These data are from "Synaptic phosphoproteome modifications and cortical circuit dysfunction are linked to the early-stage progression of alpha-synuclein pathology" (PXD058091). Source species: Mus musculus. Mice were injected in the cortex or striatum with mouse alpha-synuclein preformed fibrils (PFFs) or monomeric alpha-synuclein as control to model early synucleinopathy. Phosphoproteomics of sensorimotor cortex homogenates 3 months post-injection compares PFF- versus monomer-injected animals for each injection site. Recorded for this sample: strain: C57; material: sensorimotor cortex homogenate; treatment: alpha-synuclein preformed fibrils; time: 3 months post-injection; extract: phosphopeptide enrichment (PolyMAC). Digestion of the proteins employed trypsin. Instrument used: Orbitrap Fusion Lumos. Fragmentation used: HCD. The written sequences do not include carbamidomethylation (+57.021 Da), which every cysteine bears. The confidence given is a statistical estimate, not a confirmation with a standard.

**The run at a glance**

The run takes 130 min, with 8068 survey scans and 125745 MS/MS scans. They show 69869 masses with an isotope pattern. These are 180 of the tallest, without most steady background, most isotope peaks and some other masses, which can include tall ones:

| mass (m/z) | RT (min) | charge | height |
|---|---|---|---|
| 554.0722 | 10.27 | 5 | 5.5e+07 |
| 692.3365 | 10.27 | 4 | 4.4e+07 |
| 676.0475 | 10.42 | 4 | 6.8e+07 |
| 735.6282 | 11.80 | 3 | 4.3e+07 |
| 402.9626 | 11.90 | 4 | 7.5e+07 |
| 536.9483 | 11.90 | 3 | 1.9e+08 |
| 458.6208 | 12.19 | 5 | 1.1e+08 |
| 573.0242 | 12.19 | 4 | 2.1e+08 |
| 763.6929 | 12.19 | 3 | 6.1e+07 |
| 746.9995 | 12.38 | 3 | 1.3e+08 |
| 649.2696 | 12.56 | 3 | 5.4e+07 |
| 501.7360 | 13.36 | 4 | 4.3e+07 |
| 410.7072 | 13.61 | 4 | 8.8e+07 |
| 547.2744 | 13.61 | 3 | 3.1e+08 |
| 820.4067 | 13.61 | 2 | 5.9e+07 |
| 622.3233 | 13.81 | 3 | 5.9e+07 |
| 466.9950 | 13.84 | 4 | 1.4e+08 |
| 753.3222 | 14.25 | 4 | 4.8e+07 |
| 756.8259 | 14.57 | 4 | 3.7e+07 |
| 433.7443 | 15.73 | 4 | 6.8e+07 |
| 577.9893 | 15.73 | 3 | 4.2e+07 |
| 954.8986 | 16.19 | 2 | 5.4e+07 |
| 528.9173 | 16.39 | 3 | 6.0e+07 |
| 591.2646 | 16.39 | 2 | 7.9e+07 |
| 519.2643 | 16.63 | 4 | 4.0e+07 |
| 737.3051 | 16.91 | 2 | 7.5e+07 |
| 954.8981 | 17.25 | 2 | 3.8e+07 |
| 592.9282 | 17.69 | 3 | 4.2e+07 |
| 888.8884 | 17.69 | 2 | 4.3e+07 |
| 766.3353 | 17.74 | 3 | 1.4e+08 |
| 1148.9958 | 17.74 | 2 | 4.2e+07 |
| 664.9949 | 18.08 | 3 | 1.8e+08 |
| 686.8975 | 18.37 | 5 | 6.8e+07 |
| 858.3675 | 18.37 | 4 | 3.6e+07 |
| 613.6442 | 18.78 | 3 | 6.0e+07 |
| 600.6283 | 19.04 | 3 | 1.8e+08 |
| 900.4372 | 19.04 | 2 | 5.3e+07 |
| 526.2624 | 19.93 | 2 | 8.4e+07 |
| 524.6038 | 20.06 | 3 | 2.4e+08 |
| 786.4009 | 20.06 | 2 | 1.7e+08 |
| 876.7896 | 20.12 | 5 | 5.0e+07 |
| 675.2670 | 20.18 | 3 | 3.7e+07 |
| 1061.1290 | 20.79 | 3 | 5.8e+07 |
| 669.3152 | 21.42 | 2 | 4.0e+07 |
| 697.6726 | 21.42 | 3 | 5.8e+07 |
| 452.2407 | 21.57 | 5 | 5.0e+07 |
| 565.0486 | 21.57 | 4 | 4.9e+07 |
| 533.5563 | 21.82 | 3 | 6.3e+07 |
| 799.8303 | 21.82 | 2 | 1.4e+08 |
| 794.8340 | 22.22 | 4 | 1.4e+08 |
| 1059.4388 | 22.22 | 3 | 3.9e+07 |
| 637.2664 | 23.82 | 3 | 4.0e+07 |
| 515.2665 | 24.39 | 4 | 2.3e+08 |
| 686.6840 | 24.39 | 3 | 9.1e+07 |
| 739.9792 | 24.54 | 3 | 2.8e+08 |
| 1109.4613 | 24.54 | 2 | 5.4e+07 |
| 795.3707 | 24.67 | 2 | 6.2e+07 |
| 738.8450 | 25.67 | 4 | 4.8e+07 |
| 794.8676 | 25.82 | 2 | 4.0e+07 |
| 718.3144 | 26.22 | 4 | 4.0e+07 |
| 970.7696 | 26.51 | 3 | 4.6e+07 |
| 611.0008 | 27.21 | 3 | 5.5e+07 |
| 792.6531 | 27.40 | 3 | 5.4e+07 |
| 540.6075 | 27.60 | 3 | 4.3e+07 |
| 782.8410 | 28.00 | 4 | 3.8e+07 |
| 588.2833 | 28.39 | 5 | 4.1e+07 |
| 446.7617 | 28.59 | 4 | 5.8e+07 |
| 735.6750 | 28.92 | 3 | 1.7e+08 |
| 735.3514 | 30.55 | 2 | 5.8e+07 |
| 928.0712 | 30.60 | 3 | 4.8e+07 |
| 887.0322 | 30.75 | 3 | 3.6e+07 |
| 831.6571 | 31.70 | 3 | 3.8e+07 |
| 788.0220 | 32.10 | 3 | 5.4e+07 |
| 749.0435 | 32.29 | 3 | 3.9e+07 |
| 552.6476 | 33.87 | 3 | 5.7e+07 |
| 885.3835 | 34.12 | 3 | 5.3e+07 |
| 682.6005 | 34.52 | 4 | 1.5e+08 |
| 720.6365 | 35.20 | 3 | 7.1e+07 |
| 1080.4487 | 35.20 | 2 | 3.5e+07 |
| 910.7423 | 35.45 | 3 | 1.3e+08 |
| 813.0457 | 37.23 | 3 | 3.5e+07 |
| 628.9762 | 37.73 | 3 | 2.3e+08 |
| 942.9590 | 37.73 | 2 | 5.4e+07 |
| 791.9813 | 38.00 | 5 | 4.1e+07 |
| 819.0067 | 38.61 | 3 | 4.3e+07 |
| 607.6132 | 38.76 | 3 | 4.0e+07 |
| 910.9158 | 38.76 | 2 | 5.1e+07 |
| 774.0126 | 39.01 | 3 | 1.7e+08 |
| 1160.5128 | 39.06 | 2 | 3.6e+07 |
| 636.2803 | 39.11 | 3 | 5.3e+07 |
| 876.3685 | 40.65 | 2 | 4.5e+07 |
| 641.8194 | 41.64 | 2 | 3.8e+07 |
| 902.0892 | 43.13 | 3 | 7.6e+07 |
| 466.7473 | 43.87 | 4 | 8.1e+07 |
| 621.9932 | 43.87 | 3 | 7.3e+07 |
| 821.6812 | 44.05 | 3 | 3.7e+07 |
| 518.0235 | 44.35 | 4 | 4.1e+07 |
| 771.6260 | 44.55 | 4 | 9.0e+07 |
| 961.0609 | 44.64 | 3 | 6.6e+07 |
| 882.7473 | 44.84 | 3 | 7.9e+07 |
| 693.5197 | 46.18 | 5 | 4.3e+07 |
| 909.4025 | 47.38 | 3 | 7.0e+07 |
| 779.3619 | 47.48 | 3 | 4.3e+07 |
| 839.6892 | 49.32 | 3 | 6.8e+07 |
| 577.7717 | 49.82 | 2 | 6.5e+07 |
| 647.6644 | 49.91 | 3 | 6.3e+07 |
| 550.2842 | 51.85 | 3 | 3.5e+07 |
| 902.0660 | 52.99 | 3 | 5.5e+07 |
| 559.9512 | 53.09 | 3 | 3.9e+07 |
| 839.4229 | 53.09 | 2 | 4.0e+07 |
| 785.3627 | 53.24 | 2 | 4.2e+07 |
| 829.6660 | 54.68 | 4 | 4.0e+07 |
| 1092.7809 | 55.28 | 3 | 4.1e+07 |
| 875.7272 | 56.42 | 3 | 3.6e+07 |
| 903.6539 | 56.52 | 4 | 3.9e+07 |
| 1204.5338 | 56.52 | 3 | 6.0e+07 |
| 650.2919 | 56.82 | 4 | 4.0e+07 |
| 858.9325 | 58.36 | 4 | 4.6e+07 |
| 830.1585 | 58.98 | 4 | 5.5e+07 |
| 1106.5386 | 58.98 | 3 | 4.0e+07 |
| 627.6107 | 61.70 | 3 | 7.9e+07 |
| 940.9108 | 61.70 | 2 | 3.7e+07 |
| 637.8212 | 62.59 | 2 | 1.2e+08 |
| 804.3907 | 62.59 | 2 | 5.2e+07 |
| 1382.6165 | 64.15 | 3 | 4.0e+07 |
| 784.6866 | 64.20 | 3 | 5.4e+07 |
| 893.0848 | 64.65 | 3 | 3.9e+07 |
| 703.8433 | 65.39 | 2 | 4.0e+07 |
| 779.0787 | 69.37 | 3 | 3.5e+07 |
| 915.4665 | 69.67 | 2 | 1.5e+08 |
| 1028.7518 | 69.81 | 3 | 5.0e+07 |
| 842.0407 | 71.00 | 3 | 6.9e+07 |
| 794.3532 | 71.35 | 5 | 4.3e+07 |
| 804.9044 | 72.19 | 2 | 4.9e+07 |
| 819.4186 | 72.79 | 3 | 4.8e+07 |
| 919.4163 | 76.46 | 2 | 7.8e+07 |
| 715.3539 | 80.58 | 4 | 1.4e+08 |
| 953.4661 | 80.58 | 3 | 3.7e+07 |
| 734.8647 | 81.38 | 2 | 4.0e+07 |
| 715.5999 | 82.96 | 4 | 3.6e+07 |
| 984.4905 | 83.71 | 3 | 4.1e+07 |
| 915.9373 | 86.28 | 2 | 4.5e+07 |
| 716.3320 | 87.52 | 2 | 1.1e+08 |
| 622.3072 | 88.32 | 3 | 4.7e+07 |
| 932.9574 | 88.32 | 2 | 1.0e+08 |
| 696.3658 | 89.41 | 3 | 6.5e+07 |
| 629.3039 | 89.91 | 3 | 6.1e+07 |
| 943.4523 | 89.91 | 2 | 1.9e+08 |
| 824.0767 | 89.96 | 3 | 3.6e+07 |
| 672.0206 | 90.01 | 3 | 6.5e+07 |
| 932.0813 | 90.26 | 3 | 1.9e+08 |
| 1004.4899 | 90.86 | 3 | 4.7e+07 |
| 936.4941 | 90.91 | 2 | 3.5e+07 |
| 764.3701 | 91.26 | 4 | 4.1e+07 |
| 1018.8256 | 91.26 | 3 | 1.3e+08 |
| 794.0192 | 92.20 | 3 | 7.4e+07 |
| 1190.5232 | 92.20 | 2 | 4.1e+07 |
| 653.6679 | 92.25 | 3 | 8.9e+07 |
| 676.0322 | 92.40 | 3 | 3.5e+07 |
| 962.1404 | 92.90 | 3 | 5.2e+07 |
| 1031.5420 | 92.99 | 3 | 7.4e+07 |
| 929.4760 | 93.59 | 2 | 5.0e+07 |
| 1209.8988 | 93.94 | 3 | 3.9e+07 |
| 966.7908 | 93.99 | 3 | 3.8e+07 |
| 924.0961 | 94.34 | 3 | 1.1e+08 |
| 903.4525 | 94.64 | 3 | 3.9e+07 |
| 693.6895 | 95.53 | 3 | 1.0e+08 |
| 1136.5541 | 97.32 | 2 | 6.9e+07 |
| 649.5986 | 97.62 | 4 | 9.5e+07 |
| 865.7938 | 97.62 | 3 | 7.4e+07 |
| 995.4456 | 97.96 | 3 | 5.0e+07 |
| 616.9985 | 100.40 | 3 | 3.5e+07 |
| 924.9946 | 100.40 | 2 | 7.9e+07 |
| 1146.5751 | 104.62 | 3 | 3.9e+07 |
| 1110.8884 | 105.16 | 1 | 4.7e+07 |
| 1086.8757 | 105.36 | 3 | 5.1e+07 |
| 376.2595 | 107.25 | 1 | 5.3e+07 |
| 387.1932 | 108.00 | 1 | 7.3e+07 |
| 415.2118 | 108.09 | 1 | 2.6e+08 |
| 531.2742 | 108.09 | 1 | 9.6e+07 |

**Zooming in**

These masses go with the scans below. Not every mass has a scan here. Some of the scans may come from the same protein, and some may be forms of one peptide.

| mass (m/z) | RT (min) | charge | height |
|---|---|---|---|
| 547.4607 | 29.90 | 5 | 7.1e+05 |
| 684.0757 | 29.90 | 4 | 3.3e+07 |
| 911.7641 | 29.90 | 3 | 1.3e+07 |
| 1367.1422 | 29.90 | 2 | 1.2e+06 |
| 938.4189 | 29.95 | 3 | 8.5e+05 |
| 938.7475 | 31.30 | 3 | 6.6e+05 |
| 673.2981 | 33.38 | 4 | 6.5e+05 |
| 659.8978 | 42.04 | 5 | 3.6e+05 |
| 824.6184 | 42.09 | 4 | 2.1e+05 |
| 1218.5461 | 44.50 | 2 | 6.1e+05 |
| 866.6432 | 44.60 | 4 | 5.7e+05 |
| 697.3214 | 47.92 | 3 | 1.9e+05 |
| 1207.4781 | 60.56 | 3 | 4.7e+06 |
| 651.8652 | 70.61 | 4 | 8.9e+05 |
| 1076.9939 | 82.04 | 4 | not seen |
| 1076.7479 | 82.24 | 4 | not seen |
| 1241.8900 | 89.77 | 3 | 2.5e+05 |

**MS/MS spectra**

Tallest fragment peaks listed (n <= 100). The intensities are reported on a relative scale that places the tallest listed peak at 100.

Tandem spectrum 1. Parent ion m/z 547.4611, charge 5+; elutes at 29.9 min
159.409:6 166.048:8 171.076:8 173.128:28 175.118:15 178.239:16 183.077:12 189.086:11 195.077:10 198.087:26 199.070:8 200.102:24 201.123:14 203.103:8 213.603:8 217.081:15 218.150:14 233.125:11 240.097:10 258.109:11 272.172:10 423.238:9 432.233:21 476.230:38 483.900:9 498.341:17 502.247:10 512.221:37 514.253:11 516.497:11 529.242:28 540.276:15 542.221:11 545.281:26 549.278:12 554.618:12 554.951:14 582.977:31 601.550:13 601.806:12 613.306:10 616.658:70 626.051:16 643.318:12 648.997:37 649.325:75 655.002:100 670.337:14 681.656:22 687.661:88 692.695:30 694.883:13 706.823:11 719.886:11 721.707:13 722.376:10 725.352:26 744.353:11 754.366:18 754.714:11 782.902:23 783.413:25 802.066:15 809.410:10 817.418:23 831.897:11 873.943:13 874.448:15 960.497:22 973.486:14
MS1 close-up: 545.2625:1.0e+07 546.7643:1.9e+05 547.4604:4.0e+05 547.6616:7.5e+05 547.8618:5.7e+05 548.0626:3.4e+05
Best hit: GSAQESLDTIS(ph)PKNQHDEKELQAK
Match confidence: 95%
Source protein: Microtubule-associated protein 2 (Map2, P20357)
Fragment assignments:
y17+++: 687.661
y16+++: 649.325
b3-H2O: 198.087
y18+++: 725.352
y13++: 782.902
y14-H3PO4++: 817.418
y8: 960.497
y19+++: 754.366
y9-H2O++: 540.276
y11++: 670.337
y16++: 973.486
y2-NH3: 201.123
y2: 218.150
y9++: 549.278
b6-H2O: 542.221
y10++: 613.306
y7++: 423.238

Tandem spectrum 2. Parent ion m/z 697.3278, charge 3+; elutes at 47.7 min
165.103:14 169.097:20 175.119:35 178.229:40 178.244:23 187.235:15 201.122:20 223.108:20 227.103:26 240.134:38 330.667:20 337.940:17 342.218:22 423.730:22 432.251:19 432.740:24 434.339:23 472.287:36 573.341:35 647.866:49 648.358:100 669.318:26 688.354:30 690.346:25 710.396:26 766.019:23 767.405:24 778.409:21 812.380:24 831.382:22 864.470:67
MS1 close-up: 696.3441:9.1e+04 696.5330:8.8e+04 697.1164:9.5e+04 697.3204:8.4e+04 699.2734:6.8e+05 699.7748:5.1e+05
Best hit: KLSSWDQAET(ph)PGHTPSLR
Match confidence: 45%
Alternatives: KLSS(ph)WDQAETPGHTPSLR 25%; KLS(ph)SWDQAETPGHTPSLR 20%
Source protein: Splicing factor 3B subunit 1 (Sf3b1, Q99NB9)
Fragment assignments, taking the likeliest candidate:
y8: 864.470
y4: 472.287
y1: 175.119
y5: 573.341
y6: 710.396
y7: 767.405
y8++: 432.740
y8-H2O++: 423.730

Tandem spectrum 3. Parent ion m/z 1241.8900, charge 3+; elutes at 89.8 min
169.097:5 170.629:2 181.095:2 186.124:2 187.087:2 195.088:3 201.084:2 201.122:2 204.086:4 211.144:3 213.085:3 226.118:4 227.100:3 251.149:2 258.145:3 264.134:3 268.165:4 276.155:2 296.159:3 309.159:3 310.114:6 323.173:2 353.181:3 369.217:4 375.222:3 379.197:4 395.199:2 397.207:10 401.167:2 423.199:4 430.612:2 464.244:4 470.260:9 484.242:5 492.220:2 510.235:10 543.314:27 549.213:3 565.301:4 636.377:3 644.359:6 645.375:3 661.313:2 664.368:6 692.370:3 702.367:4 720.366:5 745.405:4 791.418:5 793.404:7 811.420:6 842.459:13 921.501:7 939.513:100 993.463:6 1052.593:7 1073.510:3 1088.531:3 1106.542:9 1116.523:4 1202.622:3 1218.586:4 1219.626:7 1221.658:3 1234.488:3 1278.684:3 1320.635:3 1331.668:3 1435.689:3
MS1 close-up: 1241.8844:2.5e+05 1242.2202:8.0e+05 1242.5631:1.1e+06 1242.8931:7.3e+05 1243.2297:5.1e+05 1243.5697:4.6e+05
Best hit: GHDLSPLASDILTNTSGS(ph)MDEGDDYLPPTTPAVEK
Match confidence: 30%
Alternatives: GHDLSPLASDILTNTS(ph)GSMDEGDDYLPPTTPAVEK 30%; GHDLSPLASDILTNT(ph)SGSMDEGDDYLPPTTPAVEK 15%; GHDLSPLASDILT(ph)NTSGSMDEGDDYLPPTTPAVEK 15%
Source protein: Microtubule-associated protein 2 (Map2, P20357)
Fragment assignments, taking the likeliest candidate:
y9: 939.513
y5: 543.314
y8: 842.459
internal PPTT: 397.207
b5: 510.235
y9++: 470.260
b11: 1106.542
y10: 1052.593
b12: 1219.626
y9-H2O: 921.501
b10: 993.463
b3: 310.114
y6: 644.359
internal PLASD: 484.242
internal PA: 169.097
b7: 720.366
internal PPTTPA: 565.301
y7: 745.405
internal PAV: 268.165
b4: 423.199
b11-H2O: 1088.531
y3: 375.222
internal PL: 211.144
b2: 195.088
internal PPT: 296.159
y2-H2O: 258.145
a7: 692.370
internal LS: 201.122
b5-H2O: 492.220
y2: 276.155

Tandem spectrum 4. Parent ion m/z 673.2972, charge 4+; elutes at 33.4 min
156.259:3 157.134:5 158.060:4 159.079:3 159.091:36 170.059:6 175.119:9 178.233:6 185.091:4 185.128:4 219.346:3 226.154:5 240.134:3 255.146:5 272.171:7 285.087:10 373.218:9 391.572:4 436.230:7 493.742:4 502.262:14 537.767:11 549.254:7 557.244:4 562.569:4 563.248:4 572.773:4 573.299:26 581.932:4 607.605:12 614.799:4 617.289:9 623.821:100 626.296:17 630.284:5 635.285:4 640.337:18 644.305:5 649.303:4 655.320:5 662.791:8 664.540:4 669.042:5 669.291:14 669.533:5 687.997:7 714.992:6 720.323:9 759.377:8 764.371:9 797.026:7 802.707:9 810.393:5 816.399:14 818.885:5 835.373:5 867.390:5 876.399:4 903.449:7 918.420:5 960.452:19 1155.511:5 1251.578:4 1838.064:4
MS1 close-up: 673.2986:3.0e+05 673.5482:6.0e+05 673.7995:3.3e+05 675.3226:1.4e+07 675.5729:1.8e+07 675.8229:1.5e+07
Best hit: WDETPKTERDT(ph)PGHGSGWAETPR
Match confidence: 75%
Alternatives: WDETPKT(ph)ERDTPGHGSGWAETPR 15%; WDET(ph)PKTERDTPGHGSGWAETPR 5%
Source protein: Splicing factor 3B subunit 1 (Sf3b1, Q99NB9)
Fragment assignments, taking the likeliest candidate:
Imm-W: 159.091
y5: 573.299
y9: 960.452
y12++: 626.296
prec-NH3++++ M+1: 669.291
y4: 502.262
y7: 816.399
y1: 175.119
y19+++: 720.323
y3: 373.218
y12-H2O++: 617.289
y6: 759.377
y2: 272.171
y21+++: 797.026
y10++: 549.254
y22+++: 835.373
y2-NH3: 255.146
prec-NH3++++: 669.042
y17-H3PO4++: 918.420
y12: 1251.578

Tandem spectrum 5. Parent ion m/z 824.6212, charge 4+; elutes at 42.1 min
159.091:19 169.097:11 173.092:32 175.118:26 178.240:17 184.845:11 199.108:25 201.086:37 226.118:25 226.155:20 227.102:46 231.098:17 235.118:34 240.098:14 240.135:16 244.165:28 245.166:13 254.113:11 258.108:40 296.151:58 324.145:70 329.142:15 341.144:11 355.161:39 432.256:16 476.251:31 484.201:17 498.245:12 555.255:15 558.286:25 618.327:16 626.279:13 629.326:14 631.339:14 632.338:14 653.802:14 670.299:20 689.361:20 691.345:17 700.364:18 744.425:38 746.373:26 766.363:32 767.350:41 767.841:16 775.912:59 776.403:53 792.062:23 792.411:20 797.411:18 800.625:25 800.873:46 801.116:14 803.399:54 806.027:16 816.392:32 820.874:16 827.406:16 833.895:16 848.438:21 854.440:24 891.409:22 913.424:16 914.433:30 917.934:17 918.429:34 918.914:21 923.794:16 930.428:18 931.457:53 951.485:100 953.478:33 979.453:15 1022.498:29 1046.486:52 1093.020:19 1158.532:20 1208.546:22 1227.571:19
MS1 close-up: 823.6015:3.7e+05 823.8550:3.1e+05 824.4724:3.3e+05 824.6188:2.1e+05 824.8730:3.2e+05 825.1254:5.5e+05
Best hit: HWTSASLTEAAAHPHS(ph)PEMKDQGGAGEGLSR
Match confidence: 70%
Alternatives: HWTSASLT(ph)EAAAHPHSPEMKDQGGAGEGLSR 5%; HWTS(ph)ASLTEAAAHPHSPEMKDQGGAGEGLSR 5%
Source protein: Microtubule-associated protein 2 (Map2, P20357), if the peptide is right
Fragment assignments, taking the likeliest candidate:
b2: 324.145
a2: 296.151
y9: 803.399
y10: 931.457
y11: 1046.486
y16-H3PO4++: 800.873
internal AGE: 258.108
y18-H3PO4++ M+1: 918.429
y15++: 766.363
y10-NH3: 914.433
y1: 175.118
y8: 746.373
b6: 670.299
y7: 689.361
Imm-W: 159.091
y22-H3PO4++: 1093.020
y18-H3PO4++: 917.934
b16-H3PO4++: 833.895
y4: 432.256
y6: 618.327
internal AGE-H2O: 240.098

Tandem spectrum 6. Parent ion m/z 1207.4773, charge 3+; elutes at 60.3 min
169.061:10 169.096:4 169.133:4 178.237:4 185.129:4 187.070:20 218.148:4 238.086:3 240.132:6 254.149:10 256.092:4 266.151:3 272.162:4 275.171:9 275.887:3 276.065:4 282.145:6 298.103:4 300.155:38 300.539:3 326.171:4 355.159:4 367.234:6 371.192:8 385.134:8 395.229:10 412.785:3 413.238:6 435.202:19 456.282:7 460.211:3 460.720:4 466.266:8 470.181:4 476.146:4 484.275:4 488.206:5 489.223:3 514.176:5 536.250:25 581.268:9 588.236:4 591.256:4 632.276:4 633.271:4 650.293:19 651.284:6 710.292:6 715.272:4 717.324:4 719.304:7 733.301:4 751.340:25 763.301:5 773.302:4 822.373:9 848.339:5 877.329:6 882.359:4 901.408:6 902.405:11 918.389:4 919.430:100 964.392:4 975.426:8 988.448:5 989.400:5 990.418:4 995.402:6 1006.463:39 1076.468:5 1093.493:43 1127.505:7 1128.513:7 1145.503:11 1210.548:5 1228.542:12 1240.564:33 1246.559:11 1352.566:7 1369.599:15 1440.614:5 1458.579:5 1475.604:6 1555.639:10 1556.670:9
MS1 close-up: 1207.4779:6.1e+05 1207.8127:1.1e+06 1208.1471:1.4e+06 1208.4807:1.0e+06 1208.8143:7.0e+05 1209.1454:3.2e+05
Best hit: EGILADCEKETCS(ph)PVS(ph)EGEEFSSPATNTCGAK
Match confidence: 98%
Source protein: Solute carrier family 7 member 14 (Slc7a14, Q8BXR1)
Fragment assignments:
y9: 919.430
y11: 1093.493
y10: 1006.463
b3: 300.155
y12: 1240.564
y7: 751.340
y5: 536.250
b2: 187.070
y6: 650.293
y4: 435.202
y13: 1369.599
b11-H2O: 1228.542
b11: 1246.559
b10: 1145.503
y9-NH3: 902.405
b2-H2O: 169.061
b4-H2O: 395.229
y3: 275.171
y8: 822.373
b5-H2O: 466.266
y19-H3PO4++: 975.426
a5: 456.282
y13-NH3: 1352.566
b10-H2O M+1: 1128.513
b10-H2O: 1127.505
y9-H2O: 901.408
b3-H2O: 282.145
b4: 413.238
b13-H3PO4: 1475.604
y11-NH3: 1076.468
y10-H2O: 988.448
internal LA: 185.129
y6-NH3: 633.271
internal PA: 169.096
b5: 484.275
internal ADCE: 476.146
y6-H2O: 632.276
y2: 218.148
a3: 272.162
internal DC: 276.065
y9++: 460.211

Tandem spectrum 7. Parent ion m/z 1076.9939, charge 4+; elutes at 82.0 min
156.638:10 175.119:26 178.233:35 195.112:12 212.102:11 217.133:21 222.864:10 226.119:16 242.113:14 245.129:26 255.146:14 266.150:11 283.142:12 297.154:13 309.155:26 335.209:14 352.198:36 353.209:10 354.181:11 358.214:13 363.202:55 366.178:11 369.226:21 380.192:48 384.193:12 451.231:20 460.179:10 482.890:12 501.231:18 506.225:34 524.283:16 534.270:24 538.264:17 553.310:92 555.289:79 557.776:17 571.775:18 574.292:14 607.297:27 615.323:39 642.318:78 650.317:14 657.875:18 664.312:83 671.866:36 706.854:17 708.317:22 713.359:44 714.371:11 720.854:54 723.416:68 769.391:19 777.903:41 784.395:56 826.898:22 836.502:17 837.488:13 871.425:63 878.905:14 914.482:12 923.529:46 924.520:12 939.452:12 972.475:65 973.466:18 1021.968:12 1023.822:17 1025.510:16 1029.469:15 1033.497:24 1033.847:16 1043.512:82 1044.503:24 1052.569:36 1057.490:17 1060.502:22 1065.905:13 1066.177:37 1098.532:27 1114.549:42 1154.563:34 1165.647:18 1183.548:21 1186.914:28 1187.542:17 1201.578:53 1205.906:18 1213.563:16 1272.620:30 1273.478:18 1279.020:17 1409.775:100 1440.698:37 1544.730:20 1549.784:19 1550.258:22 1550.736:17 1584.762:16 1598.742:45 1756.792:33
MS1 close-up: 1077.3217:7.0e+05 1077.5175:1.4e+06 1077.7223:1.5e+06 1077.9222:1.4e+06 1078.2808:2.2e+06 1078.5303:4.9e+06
Best hit: GSLDS(ph)DNDDEKDPQHSSNATHHADKIPFLESLGLPSPPR via the M+1 peak
Match confidence: 35%
Alternatives: GS(ph)LDSDNDDEKDPQHSSNATHHADKIPFLESLGLPSPPR via the M+1 peak 20%; GSLDSDNDDEKDPQHS(ph)SNATHHADKIPFLESLGLPSPPR via the M+1 peak 10%; GSLDSDNDDEKDPQHSS(ph)NATHHADKIPFLESLGLPSPPR via the M+1 peak 10%
Source protein: Anion exchange protein (Slc4a4, E9Q8N8), if the peptide is right
Fragment assignments, taking the likeliest candidate:
y13: 1409.775
y5: 553.310
y7: 723.416
y9: 923.529
y10: 1052.569
y3-NH3: 352.198
y1: 175.119
y3: 369.226
y11: 1165.647
b12-H3PO4: 1273.478
y8: 836.502
y2-NH3: 255.146
y7-H2O++: 353.209

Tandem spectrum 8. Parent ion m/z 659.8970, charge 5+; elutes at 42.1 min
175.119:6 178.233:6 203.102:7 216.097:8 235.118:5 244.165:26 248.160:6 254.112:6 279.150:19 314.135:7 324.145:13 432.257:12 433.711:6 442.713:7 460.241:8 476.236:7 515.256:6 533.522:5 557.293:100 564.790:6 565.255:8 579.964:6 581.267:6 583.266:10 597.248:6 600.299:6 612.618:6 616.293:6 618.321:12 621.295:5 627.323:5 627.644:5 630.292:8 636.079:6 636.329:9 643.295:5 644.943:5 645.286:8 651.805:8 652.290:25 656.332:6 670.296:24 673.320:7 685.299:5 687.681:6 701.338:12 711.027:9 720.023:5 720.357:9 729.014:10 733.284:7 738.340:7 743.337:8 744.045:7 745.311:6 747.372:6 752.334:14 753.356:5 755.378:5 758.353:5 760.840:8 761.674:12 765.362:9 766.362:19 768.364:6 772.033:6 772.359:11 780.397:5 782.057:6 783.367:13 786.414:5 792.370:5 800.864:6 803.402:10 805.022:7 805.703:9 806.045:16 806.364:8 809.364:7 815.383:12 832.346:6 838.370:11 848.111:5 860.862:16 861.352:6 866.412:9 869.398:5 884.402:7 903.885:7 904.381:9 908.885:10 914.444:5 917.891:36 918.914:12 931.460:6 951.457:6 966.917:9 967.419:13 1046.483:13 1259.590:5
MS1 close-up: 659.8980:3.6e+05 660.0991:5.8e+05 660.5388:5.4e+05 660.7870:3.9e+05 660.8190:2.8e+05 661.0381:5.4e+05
Best hit: HWTSASLTEAAAHPHS(ph)PEMKDQGGAGEGLSR
Match confidence: 95%
Source protein: Microtubule-associated protein 2 (Map2, P20357)
Fragment assignments:
b6-H2O: 652.290
b6: 670.296
y15++: 766.362
b2: 324.145
y11: 1046.483
y18++ M+1: 967.419
y6: 618.321
y22+++: 761.674
y4: 432.257
y24+++: 838.370
b5: 583.266
y9: 803.402
b8-H2O: 866.412
b7-H2O: 765.362
y18++: 966.917
b5-H2O: 565.255
b8++: 442.713
b13-H2O++: 673.320
y1: 175.119
b8-H2O++: 433.711
y10: 931.460
y16-H3PO4++: 800.864
y10-NH3: 914.444
y18+++: 644.943
y17-H3PO4++: 869.398

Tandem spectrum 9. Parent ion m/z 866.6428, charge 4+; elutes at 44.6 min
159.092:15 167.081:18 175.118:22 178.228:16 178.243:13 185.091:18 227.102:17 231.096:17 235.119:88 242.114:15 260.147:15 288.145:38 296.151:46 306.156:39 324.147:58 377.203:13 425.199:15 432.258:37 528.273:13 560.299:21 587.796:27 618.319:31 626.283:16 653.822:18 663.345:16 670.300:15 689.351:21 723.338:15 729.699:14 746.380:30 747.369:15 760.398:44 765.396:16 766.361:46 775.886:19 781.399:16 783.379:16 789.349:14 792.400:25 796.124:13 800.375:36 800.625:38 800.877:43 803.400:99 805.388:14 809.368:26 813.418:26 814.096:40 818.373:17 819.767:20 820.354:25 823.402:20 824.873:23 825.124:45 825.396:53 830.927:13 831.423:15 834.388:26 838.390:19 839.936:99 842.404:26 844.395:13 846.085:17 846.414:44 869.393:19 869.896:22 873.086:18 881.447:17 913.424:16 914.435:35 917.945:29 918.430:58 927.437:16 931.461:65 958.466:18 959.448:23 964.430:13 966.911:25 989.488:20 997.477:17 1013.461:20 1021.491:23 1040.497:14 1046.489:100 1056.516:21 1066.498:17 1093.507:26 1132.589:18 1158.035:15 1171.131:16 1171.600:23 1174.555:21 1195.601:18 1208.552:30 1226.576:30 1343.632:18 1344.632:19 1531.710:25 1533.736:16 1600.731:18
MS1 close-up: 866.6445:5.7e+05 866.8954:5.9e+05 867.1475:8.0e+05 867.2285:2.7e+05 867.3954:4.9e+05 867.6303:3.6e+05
Against scan 8, the neutral mass is about 168.09 Da heavier. Recurring here: scan 8's y1, y4, y6, y9, y10 and y11. Moved by the same mass: that scan's b6 to 838.390 (b8 here).
Best hit: APHWTSASLTEAAAHPHS(ph)PEMKDQGGAGEGLSR
Match confidence: 80%
Alternatives: APHWTSASLT(ph)EAAAHPHSPEMKDQGGAGEGLSR 10%
Source protein: Microtubule-associated protein 2 (Map2, P20357)
Fragment assignments, taking the likeliest candidate:
y11: 1046.489
y9: 803.400
y10: 931.461
b15++: 766.361
y16-H3PO4++: 800.877
b3: 306.156
b3-H2O: 288.145
y4: 432.258
y10-NH3: 914.435
y6: 618.319
y8: 746.380
b18-H3PO4++: 917.945
y12++: 587.796
b15: 1531.710
b18++: 966.911
y17-H3PO4++ M+1: 869.896
y1: 175.118
y7: 689.351
b8: 838.390
y17-H3PO4++: 869.393
y27-H3PO4++: 1343.632
y16-H3PO4: 1600.731
Imm-W: 159.092

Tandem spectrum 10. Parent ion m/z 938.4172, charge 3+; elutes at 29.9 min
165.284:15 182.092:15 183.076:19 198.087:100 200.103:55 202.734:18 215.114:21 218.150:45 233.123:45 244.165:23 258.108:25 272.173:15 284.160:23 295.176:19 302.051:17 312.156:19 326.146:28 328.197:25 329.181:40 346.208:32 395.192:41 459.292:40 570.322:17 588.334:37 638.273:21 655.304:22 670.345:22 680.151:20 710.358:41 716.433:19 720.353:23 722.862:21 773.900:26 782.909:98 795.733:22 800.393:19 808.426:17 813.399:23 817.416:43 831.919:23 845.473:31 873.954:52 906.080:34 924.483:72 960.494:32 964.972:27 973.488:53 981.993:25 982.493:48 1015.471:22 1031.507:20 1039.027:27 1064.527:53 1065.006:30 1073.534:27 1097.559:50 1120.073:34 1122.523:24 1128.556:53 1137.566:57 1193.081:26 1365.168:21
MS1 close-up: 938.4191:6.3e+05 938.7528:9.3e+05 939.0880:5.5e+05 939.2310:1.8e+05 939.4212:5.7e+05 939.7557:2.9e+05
Relative to scan 1, this peptide measures about 79.96 Da heavier. Recurring here: that scan's y2, y8 and y13++.
Best hit: GS(ph)AQESLDTIS(ph)PKNQHDEKELQAK
Match confidence: 70%
Alternatives: GSAQES(ph)LDTIS(ph)PKNQHDEKELQAK 30%
Source protein: Microtubule-associated protein 2 (Map2, P20357)
Fragment assignments, taking the likeliest candidate:
b3-H3PO4: 198.087
y13++: 782.909
y16-H3PO4++: 924.483
internal AQ: 200.103
y15-H3PO4++: 873.954
y9: 1097.559
y17-H3PO4++ M+1: 982.493
y2: 218.150
y14-H3PO4++: 817.416
y3-NH3: 329.181
y4: 459.292
y5: 588.334
y8: 960.494
y3: 346.208
y7: 845.473
b4-H3PO4: 326.146
y13-H2O++: 773.900
y17-H3PO4++: 981.993
internal QE: 258.108
y3-H2O: 328.197
y19-NH3++: 1122.523
b7-H3PO4: 655.304
y6: 716.433
y5-H2O: 570.322

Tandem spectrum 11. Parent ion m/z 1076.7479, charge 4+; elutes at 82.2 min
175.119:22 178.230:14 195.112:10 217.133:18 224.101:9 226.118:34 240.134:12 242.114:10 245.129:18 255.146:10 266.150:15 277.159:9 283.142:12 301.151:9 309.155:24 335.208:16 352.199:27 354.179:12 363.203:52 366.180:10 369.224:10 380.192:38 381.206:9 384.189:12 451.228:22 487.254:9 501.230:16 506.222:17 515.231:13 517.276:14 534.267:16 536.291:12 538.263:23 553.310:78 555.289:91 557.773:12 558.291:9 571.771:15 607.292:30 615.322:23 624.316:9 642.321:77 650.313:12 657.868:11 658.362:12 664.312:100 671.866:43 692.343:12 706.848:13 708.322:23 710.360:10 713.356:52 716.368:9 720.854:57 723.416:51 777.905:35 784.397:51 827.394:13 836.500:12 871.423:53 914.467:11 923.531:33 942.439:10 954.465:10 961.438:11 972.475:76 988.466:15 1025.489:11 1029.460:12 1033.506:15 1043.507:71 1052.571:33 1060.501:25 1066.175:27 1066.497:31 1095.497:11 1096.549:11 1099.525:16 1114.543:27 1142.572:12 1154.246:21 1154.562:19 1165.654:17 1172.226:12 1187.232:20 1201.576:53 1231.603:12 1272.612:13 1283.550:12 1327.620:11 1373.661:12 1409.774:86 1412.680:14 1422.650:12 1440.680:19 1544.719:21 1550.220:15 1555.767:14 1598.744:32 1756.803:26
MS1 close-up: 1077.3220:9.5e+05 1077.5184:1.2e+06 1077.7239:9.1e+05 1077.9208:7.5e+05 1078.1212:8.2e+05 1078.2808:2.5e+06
Best hit: GSLDS(ph)DNDDEKDPQHSSNATHHADKIPFLESLGLPSPPR
Match confidence: 25%
Alternatives: GS(ph)LDSDNDDEKDPQHSSNATHHADKIPFLESLGLPSPPR 20%; GSLDSDNDDEKDPQHS(ph)SNATHHADKIPFLESLGLPSPPR 20%; GSLDSDNDDEKDPQHSS(ph)NATHHADKIPFLESLGLPSPPR 20%
Source protein: Anion exchange protein (Slc4a4, E9Q8N8), if the peptide is right
Fragment assignments, taking the likeliest candidate:
y13: 1409.774
y5: 553.310
y7: 723.416
y10: 1052.571
y9: 923.531
y3-NH3: 352.199
y1: 175.119
y11: 1165.654
y8: 836.500
b3-H2O: 240.134
y3: 369.224
y2-NH3: 255.146
y5++: 277.159

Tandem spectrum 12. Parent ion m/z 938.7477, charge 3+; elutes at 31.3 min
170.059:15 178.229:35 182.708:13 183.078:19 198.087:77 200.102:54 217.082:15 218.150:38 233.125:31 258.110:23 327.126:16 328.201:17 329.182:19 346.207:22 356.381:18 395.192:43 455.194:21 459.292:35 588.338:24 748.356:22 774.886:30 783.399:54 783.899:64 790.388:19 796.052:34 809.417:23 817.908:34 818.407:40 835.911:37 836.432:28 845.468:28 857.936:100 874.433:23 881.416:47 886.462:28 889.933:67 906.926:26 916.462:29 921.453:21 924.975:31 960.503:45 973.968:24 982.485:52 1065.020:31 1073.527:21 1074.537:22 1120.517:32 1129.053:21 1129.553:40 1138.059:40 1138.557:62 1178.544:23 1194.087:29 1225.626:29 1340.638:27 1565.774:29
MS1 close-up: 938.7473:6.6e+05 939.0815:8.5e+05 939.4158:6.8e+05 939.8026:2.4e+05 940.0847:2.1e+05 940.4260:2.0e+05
Best hit: GS(ph)AQES(ph)LDTISPKN(deam)QHDEKELQAK
Match confidence: 85%
Alternatives: GS(ph)AQES(ph)LDTISPKNQ(deam)HDEKELQAK 5%
Source protein: Microtubule-associated protein 2 (Map2, P20357)
Fragment assignments, taking the likeliest candidate:
b3-H3PO4: 198.087
y13++ M+1: 783.899
y13++: 783.399
y17-H2O++: 982.485
y8: 960.503
y14-NH3++: 818.407
y2: 218.150
y4: 459.292
y14-H2O++: 817.908
y16-H2O++: 924.975
y13-NH3++: 774.886
y13: 1565.774
y10: 1225.626
y7: 845.468
y11: 1340.638
y5: 588.338
y3: 346.207
b5-H3PO4: 455.194
y3-NH3: 329.182

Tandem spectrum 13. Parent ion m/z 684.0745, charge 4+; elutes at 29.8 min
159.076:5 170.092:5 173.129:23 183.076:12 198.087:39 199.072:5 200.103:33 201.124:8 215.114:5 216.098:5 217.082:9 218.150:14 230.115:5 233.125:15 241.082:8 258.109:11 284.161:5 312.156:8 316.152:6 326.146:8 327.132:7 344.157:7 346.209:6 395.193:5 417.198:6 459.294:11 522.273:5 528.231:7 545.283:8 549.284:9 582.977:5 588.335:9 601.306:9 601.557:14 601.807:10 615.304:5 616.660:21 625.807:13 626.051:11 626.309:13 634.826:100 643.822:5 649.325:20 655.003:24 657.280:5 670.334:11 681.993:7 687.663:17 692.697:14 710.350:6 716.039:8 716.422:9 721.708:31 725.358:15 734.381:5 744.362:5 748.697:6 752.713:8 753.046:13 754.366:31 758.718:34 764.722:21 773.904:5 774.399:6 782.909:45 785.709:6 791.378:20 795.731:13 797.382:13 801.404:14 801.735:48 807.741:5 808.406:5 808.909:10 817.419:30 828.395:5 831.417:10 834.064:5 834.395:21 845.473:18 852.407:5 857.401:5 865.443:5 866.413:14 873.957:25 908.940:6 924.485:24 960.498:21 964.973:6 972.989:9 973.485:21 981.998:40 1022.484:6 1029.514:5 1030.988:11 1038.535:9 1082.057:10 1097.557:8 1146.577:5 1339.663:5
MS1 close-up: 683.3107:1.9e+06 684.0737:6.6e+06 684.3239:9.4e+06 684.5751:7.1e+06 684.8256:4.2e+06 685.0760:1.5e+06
The same neutral mass as scan 1, at another charge and at about the same time. The peaks in common include scan 1's y9++, y11++, y13++, y16++, y16+++, y17+++, y18+++ and y19+++.
Best hit: GSAQESLDTIS(ph)PKNQHDEKELQAK
Match confidence: 99%
Source protein: Microtubule-associated protein 2 (Map2, P20357)
Fragment assignments:
y13++: 782.909
y17-H3PO4++: 981.998
b3-H2O: 198.087
internal AQ: 200.103
y19+++: 754.366
y14-H3PO4++: 817.419
y15-H3PO4++: 873.957
y16-H3PO4++: 924.485
y8: 960.498
y16++: 973.485
y16+++: 649.325
y7: 845.473
y17+++: 687.663
y18+++: 725.358
y14++: 866.413
y2: 218.150
y20+++: 797.382
y4: 459.294
y11++: 670.334
internal QE: 258.109
y17++: 1030.988
y19-H3PO4++: 1082.057
y5: 588.335
y18-H3PO4++: 1038.535
internal ES: 217.082
y9++: 549.284
y9: 1097.557
b4-H2O: 326.146
y2-NH3: 201.124
b4-NH3: 327.132
b4: 344.157
y13-NH3++: 774.399
internal SLD: 316.152
internal SLDT: 417.198
y17-NH3++: 1022.484
y3: 346.209
y12++: 734.381
internal SA: 159.076
internal ES-H2O: 199.072
b3: 216.098
y11: 1339.663
y13+++: 522.273
internal QE-CO: 230.115
y14-H2O++: 857.401
y20-H3PO4++: 1146.577
y13-H2O++: 773.904

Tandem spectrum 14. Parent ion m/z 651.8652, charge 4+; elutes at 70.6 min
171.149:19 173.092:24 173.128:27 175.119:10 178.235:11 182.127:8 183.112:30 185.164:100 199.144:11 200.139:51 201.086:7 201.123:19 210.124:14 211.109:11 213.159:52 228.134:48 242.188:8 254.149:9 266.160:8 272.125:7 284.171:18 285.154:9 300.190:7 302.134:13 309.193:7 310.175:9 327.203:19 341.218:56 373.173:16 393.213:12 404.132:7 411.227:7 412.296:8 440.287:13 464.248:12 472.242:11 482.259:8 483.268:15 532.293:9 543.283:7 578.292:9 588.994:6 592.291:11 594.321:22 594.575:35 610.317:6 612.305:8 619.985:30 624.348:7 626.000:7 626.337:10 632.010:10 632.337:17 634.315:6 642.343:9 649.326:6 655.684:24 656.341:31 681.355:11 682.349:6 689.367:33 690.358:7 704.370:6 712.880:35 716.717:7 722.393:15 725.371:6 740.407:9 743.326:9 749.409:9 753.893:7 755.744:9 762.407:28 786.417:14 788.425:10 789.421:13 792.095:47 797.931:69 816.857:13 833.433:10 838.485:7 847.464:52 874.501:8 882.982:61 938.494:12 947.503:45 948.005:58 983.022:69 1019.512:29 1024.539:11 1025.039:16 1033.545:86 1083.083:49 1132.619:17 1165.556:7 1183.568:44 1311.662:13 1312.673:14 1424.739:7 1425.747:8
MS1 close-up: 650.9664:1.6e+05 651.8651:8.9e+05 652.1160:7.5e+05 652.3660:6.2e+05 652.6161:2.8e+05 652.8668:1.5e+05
Best hit: IVQVVTAEAVAVLKGEQEKEAQHK
Match confidence: 99%
Source protein: Microtubule-associated protein 2 (Map2, P20357)
Fragment assignments:
a2: 185.164
y19++: 1033.545
y14++: 797.931
y18++: 983.022
y16++: 882.982
y17++ M+1: 948.005
b3: 341.218
y15++: 847.464
b2: 213.159
internal VQ-CO: 200.139
y20++: 1083.083
internal VQ: 228.134
y17++: 947.503
y10: 1183.568
y12++: 712.880
y19+++: 689.367
y11++: 656.341
internal VT-H2O: 183.112
y13++: 762.407
internal VT-CO: 173.128
y18+++: 655.684
internal TA: 173.092
internal VQV: 327.203
internal VV-CO: 171.149
internal VT: 201.123
y2: 284.171
y21++: 1132.619
y19-NH3++: 1025.039
internal TAEA: 373.173
y4: 483.268
y20+++: 722.393
y11 M+1: 1312.673
internal TAE: 302.134
y14-NH3++: 789.421
b4: 440.287
y11: 1311.662
y17-H2O++: 938.494
y19-H2O++: 1024.539
internal VV: 199.144
y10++: 592.291
y17+++: 632.010
y6: 740.407
y14+++: 532.293
y12 M+1: 1425.747
y2-H2O: 266.160
y5: 612.305
internal LK: 242.188
internal AE: 201.086
y12: 1424.739
y10-H2O: 1165.556
y13-NH3++: 753.893
internal AEA: 272.125
internal VVT: 300.190
y16+++: 588.994
y12-NH3++: 704.370

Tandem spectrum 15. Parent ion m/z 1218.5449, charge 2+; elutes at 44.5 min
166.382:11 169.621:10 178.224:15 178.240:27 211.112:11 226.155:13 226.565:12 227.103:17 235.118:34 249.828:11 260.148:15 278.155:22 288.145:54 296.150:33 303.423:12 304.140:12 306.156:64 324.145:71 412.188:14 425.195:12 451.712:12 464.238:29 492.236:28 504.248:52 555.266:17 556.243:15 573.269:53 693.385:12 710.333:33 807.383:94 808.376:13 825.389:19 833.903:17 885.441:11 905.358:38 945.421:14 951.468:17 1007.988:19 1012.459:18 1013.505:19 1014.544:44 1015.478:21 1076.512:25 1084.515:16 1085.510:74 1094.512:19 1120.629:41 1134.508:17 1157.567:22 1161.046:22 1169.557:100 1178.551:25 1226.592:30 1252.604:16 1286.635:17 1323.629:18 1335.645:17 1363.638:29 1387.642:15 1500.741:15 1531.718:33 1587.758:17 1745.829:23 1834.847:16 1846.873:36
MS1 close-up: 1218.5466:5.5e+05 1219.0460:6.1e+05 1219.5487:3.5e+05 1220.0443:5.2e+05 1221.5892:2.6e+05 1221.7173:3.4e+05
Best hit: APHWTSASLTEAAAHPHS(ph)PEMK
Match confidence: 99%
Source protein: Microtubule-associated protein 2 (Map2, P20357)
Fragment assignments:
prec-H3PO4++: 1169.557
y7-H3PO4: 807.383
y20-H3PO4++: 1085.510
internal HW: 324.145
b3: 306.156
b3-H2O: 288.145
y5-H3PO4: 573.269
y4: 504.248
y7: 905.358
y18-H3PO4: 1846.873
internal PH: 235.118
y6-H3PO4: 710.333
b15: 1531.718
internal HW-CO: 296.150
a4: 464.238
b4: 492.236
y17-H3PO4: 1745.829
y11-H3PO4: 1157.567
y2: 278.155
y9-H3PO4: 1015.478
b13: 1323.629
internal PE: 227.103
y20++: 1134.508
b9: 951.468
y15-H3PO4: 1587.758
b12: 1252.604
b18-H3PO4: 1834.847
y13-H3PO4: 1387.642
y14-H3PO4: 1500.741
internal HWT: 425.195

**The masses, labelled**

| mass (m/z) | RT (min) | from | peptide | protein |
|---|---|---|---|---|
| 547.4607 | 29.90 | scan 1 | GSAQESLDTIS(ph)PKNQHDEKELQAK | Map2 |
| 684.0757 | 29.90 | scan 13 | GSAQESLDTIS(ph)PKNQHDEKELQAK | Map2 |
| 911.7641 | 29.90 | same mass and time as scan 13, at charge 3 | GSAQESLDTIS(ph)PKNQHDEKELQAK | Map2 |
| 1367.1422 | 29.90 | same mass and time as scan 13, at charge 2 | GSAQESLDTIS(ph)PKNQHDEKELQAK | Map2 |
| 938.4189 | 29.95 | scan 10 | GS(ph)AQESLDTIS(ph)PKNQHDEKELQAK (site uncertain) | Map2 |
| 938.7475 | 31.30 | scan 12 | GS(ph)AQES(ph)LDTISPKN(deam)QHDEKELQAK | Map2 |
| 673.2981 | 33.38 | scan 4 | WDETPKTERDT(ph)PGHGSGWAETPR (site uncertain) | Sf3b1 |
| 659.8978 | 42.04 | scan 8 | HWTSASLTEAAAHPHS(ph)PEMKDQGGAGEGLSR | Map2 |
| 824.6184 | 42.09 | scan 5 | HWTSASLTEAAAHPHS(ph)PEMKDQGGAGEGLSR (uncertain) | Map2, if the peptide is right |
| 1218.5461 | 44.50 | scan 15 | APHWTSASLTEAAAHPHS(ph)PEMK | Map2 |
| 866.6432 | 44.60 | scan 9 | APHWTSASLTEAAAHPHS(ph)PEMKDQGGAGEGLSR (site uncertain) | Map2 |
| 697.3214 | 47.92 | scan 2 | KLSSWDQAET(ph)PGHTPSLR (site uncertain) | Sf3b1 |
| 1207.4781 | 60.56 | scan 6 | EGILADCEKETCS(ph)PVS(ph)EGEEFSSPATNTCGAK | Slc7a14 |
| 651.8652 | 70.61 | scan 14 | IVQVVTAEAVAVLKGEQEKEAQHK | Map2 |
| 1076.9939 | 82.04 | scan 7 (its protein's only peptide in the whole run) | GSLDS(ph)DNDDEKDPQHSSNATHHADKIPFLESLGLPSPPR via the M+1 peak (only a guess) | Slc4a4, if the peptide is right (rests on one peptide) |
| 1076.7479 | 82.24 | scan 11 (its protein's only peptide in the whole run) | GSLDS(ph)DNDDEKDPQHSSNATHHADKIPFLESLGLPSPPR (only a guess) | Slc4a4, if the peptide is right (rests on one peptide) |
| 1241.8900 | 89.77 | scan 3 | GHDLSPLASDILTNTSGS(ph)MDEGDDYLPPTTPAVEK (site uncertain) | Map2 |

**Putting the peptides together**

- Scans 1, 3, 8, 9, 10, 12, 13, 14 and 15: 6 peptides of Microtubule-associated protein 2 (Map2, P20357). These scans cover residues 11-43, 94-117, 598-621 and 722-756 of its 1828 residues. Scan 5 may belong here too.
- Scans 2 and 4: 2 peptides of Splicing factor 3B subunit 1 (Sf3b1, Q99NB9). These scans cover residues 214-231 and 293-315 of its 1304 residues.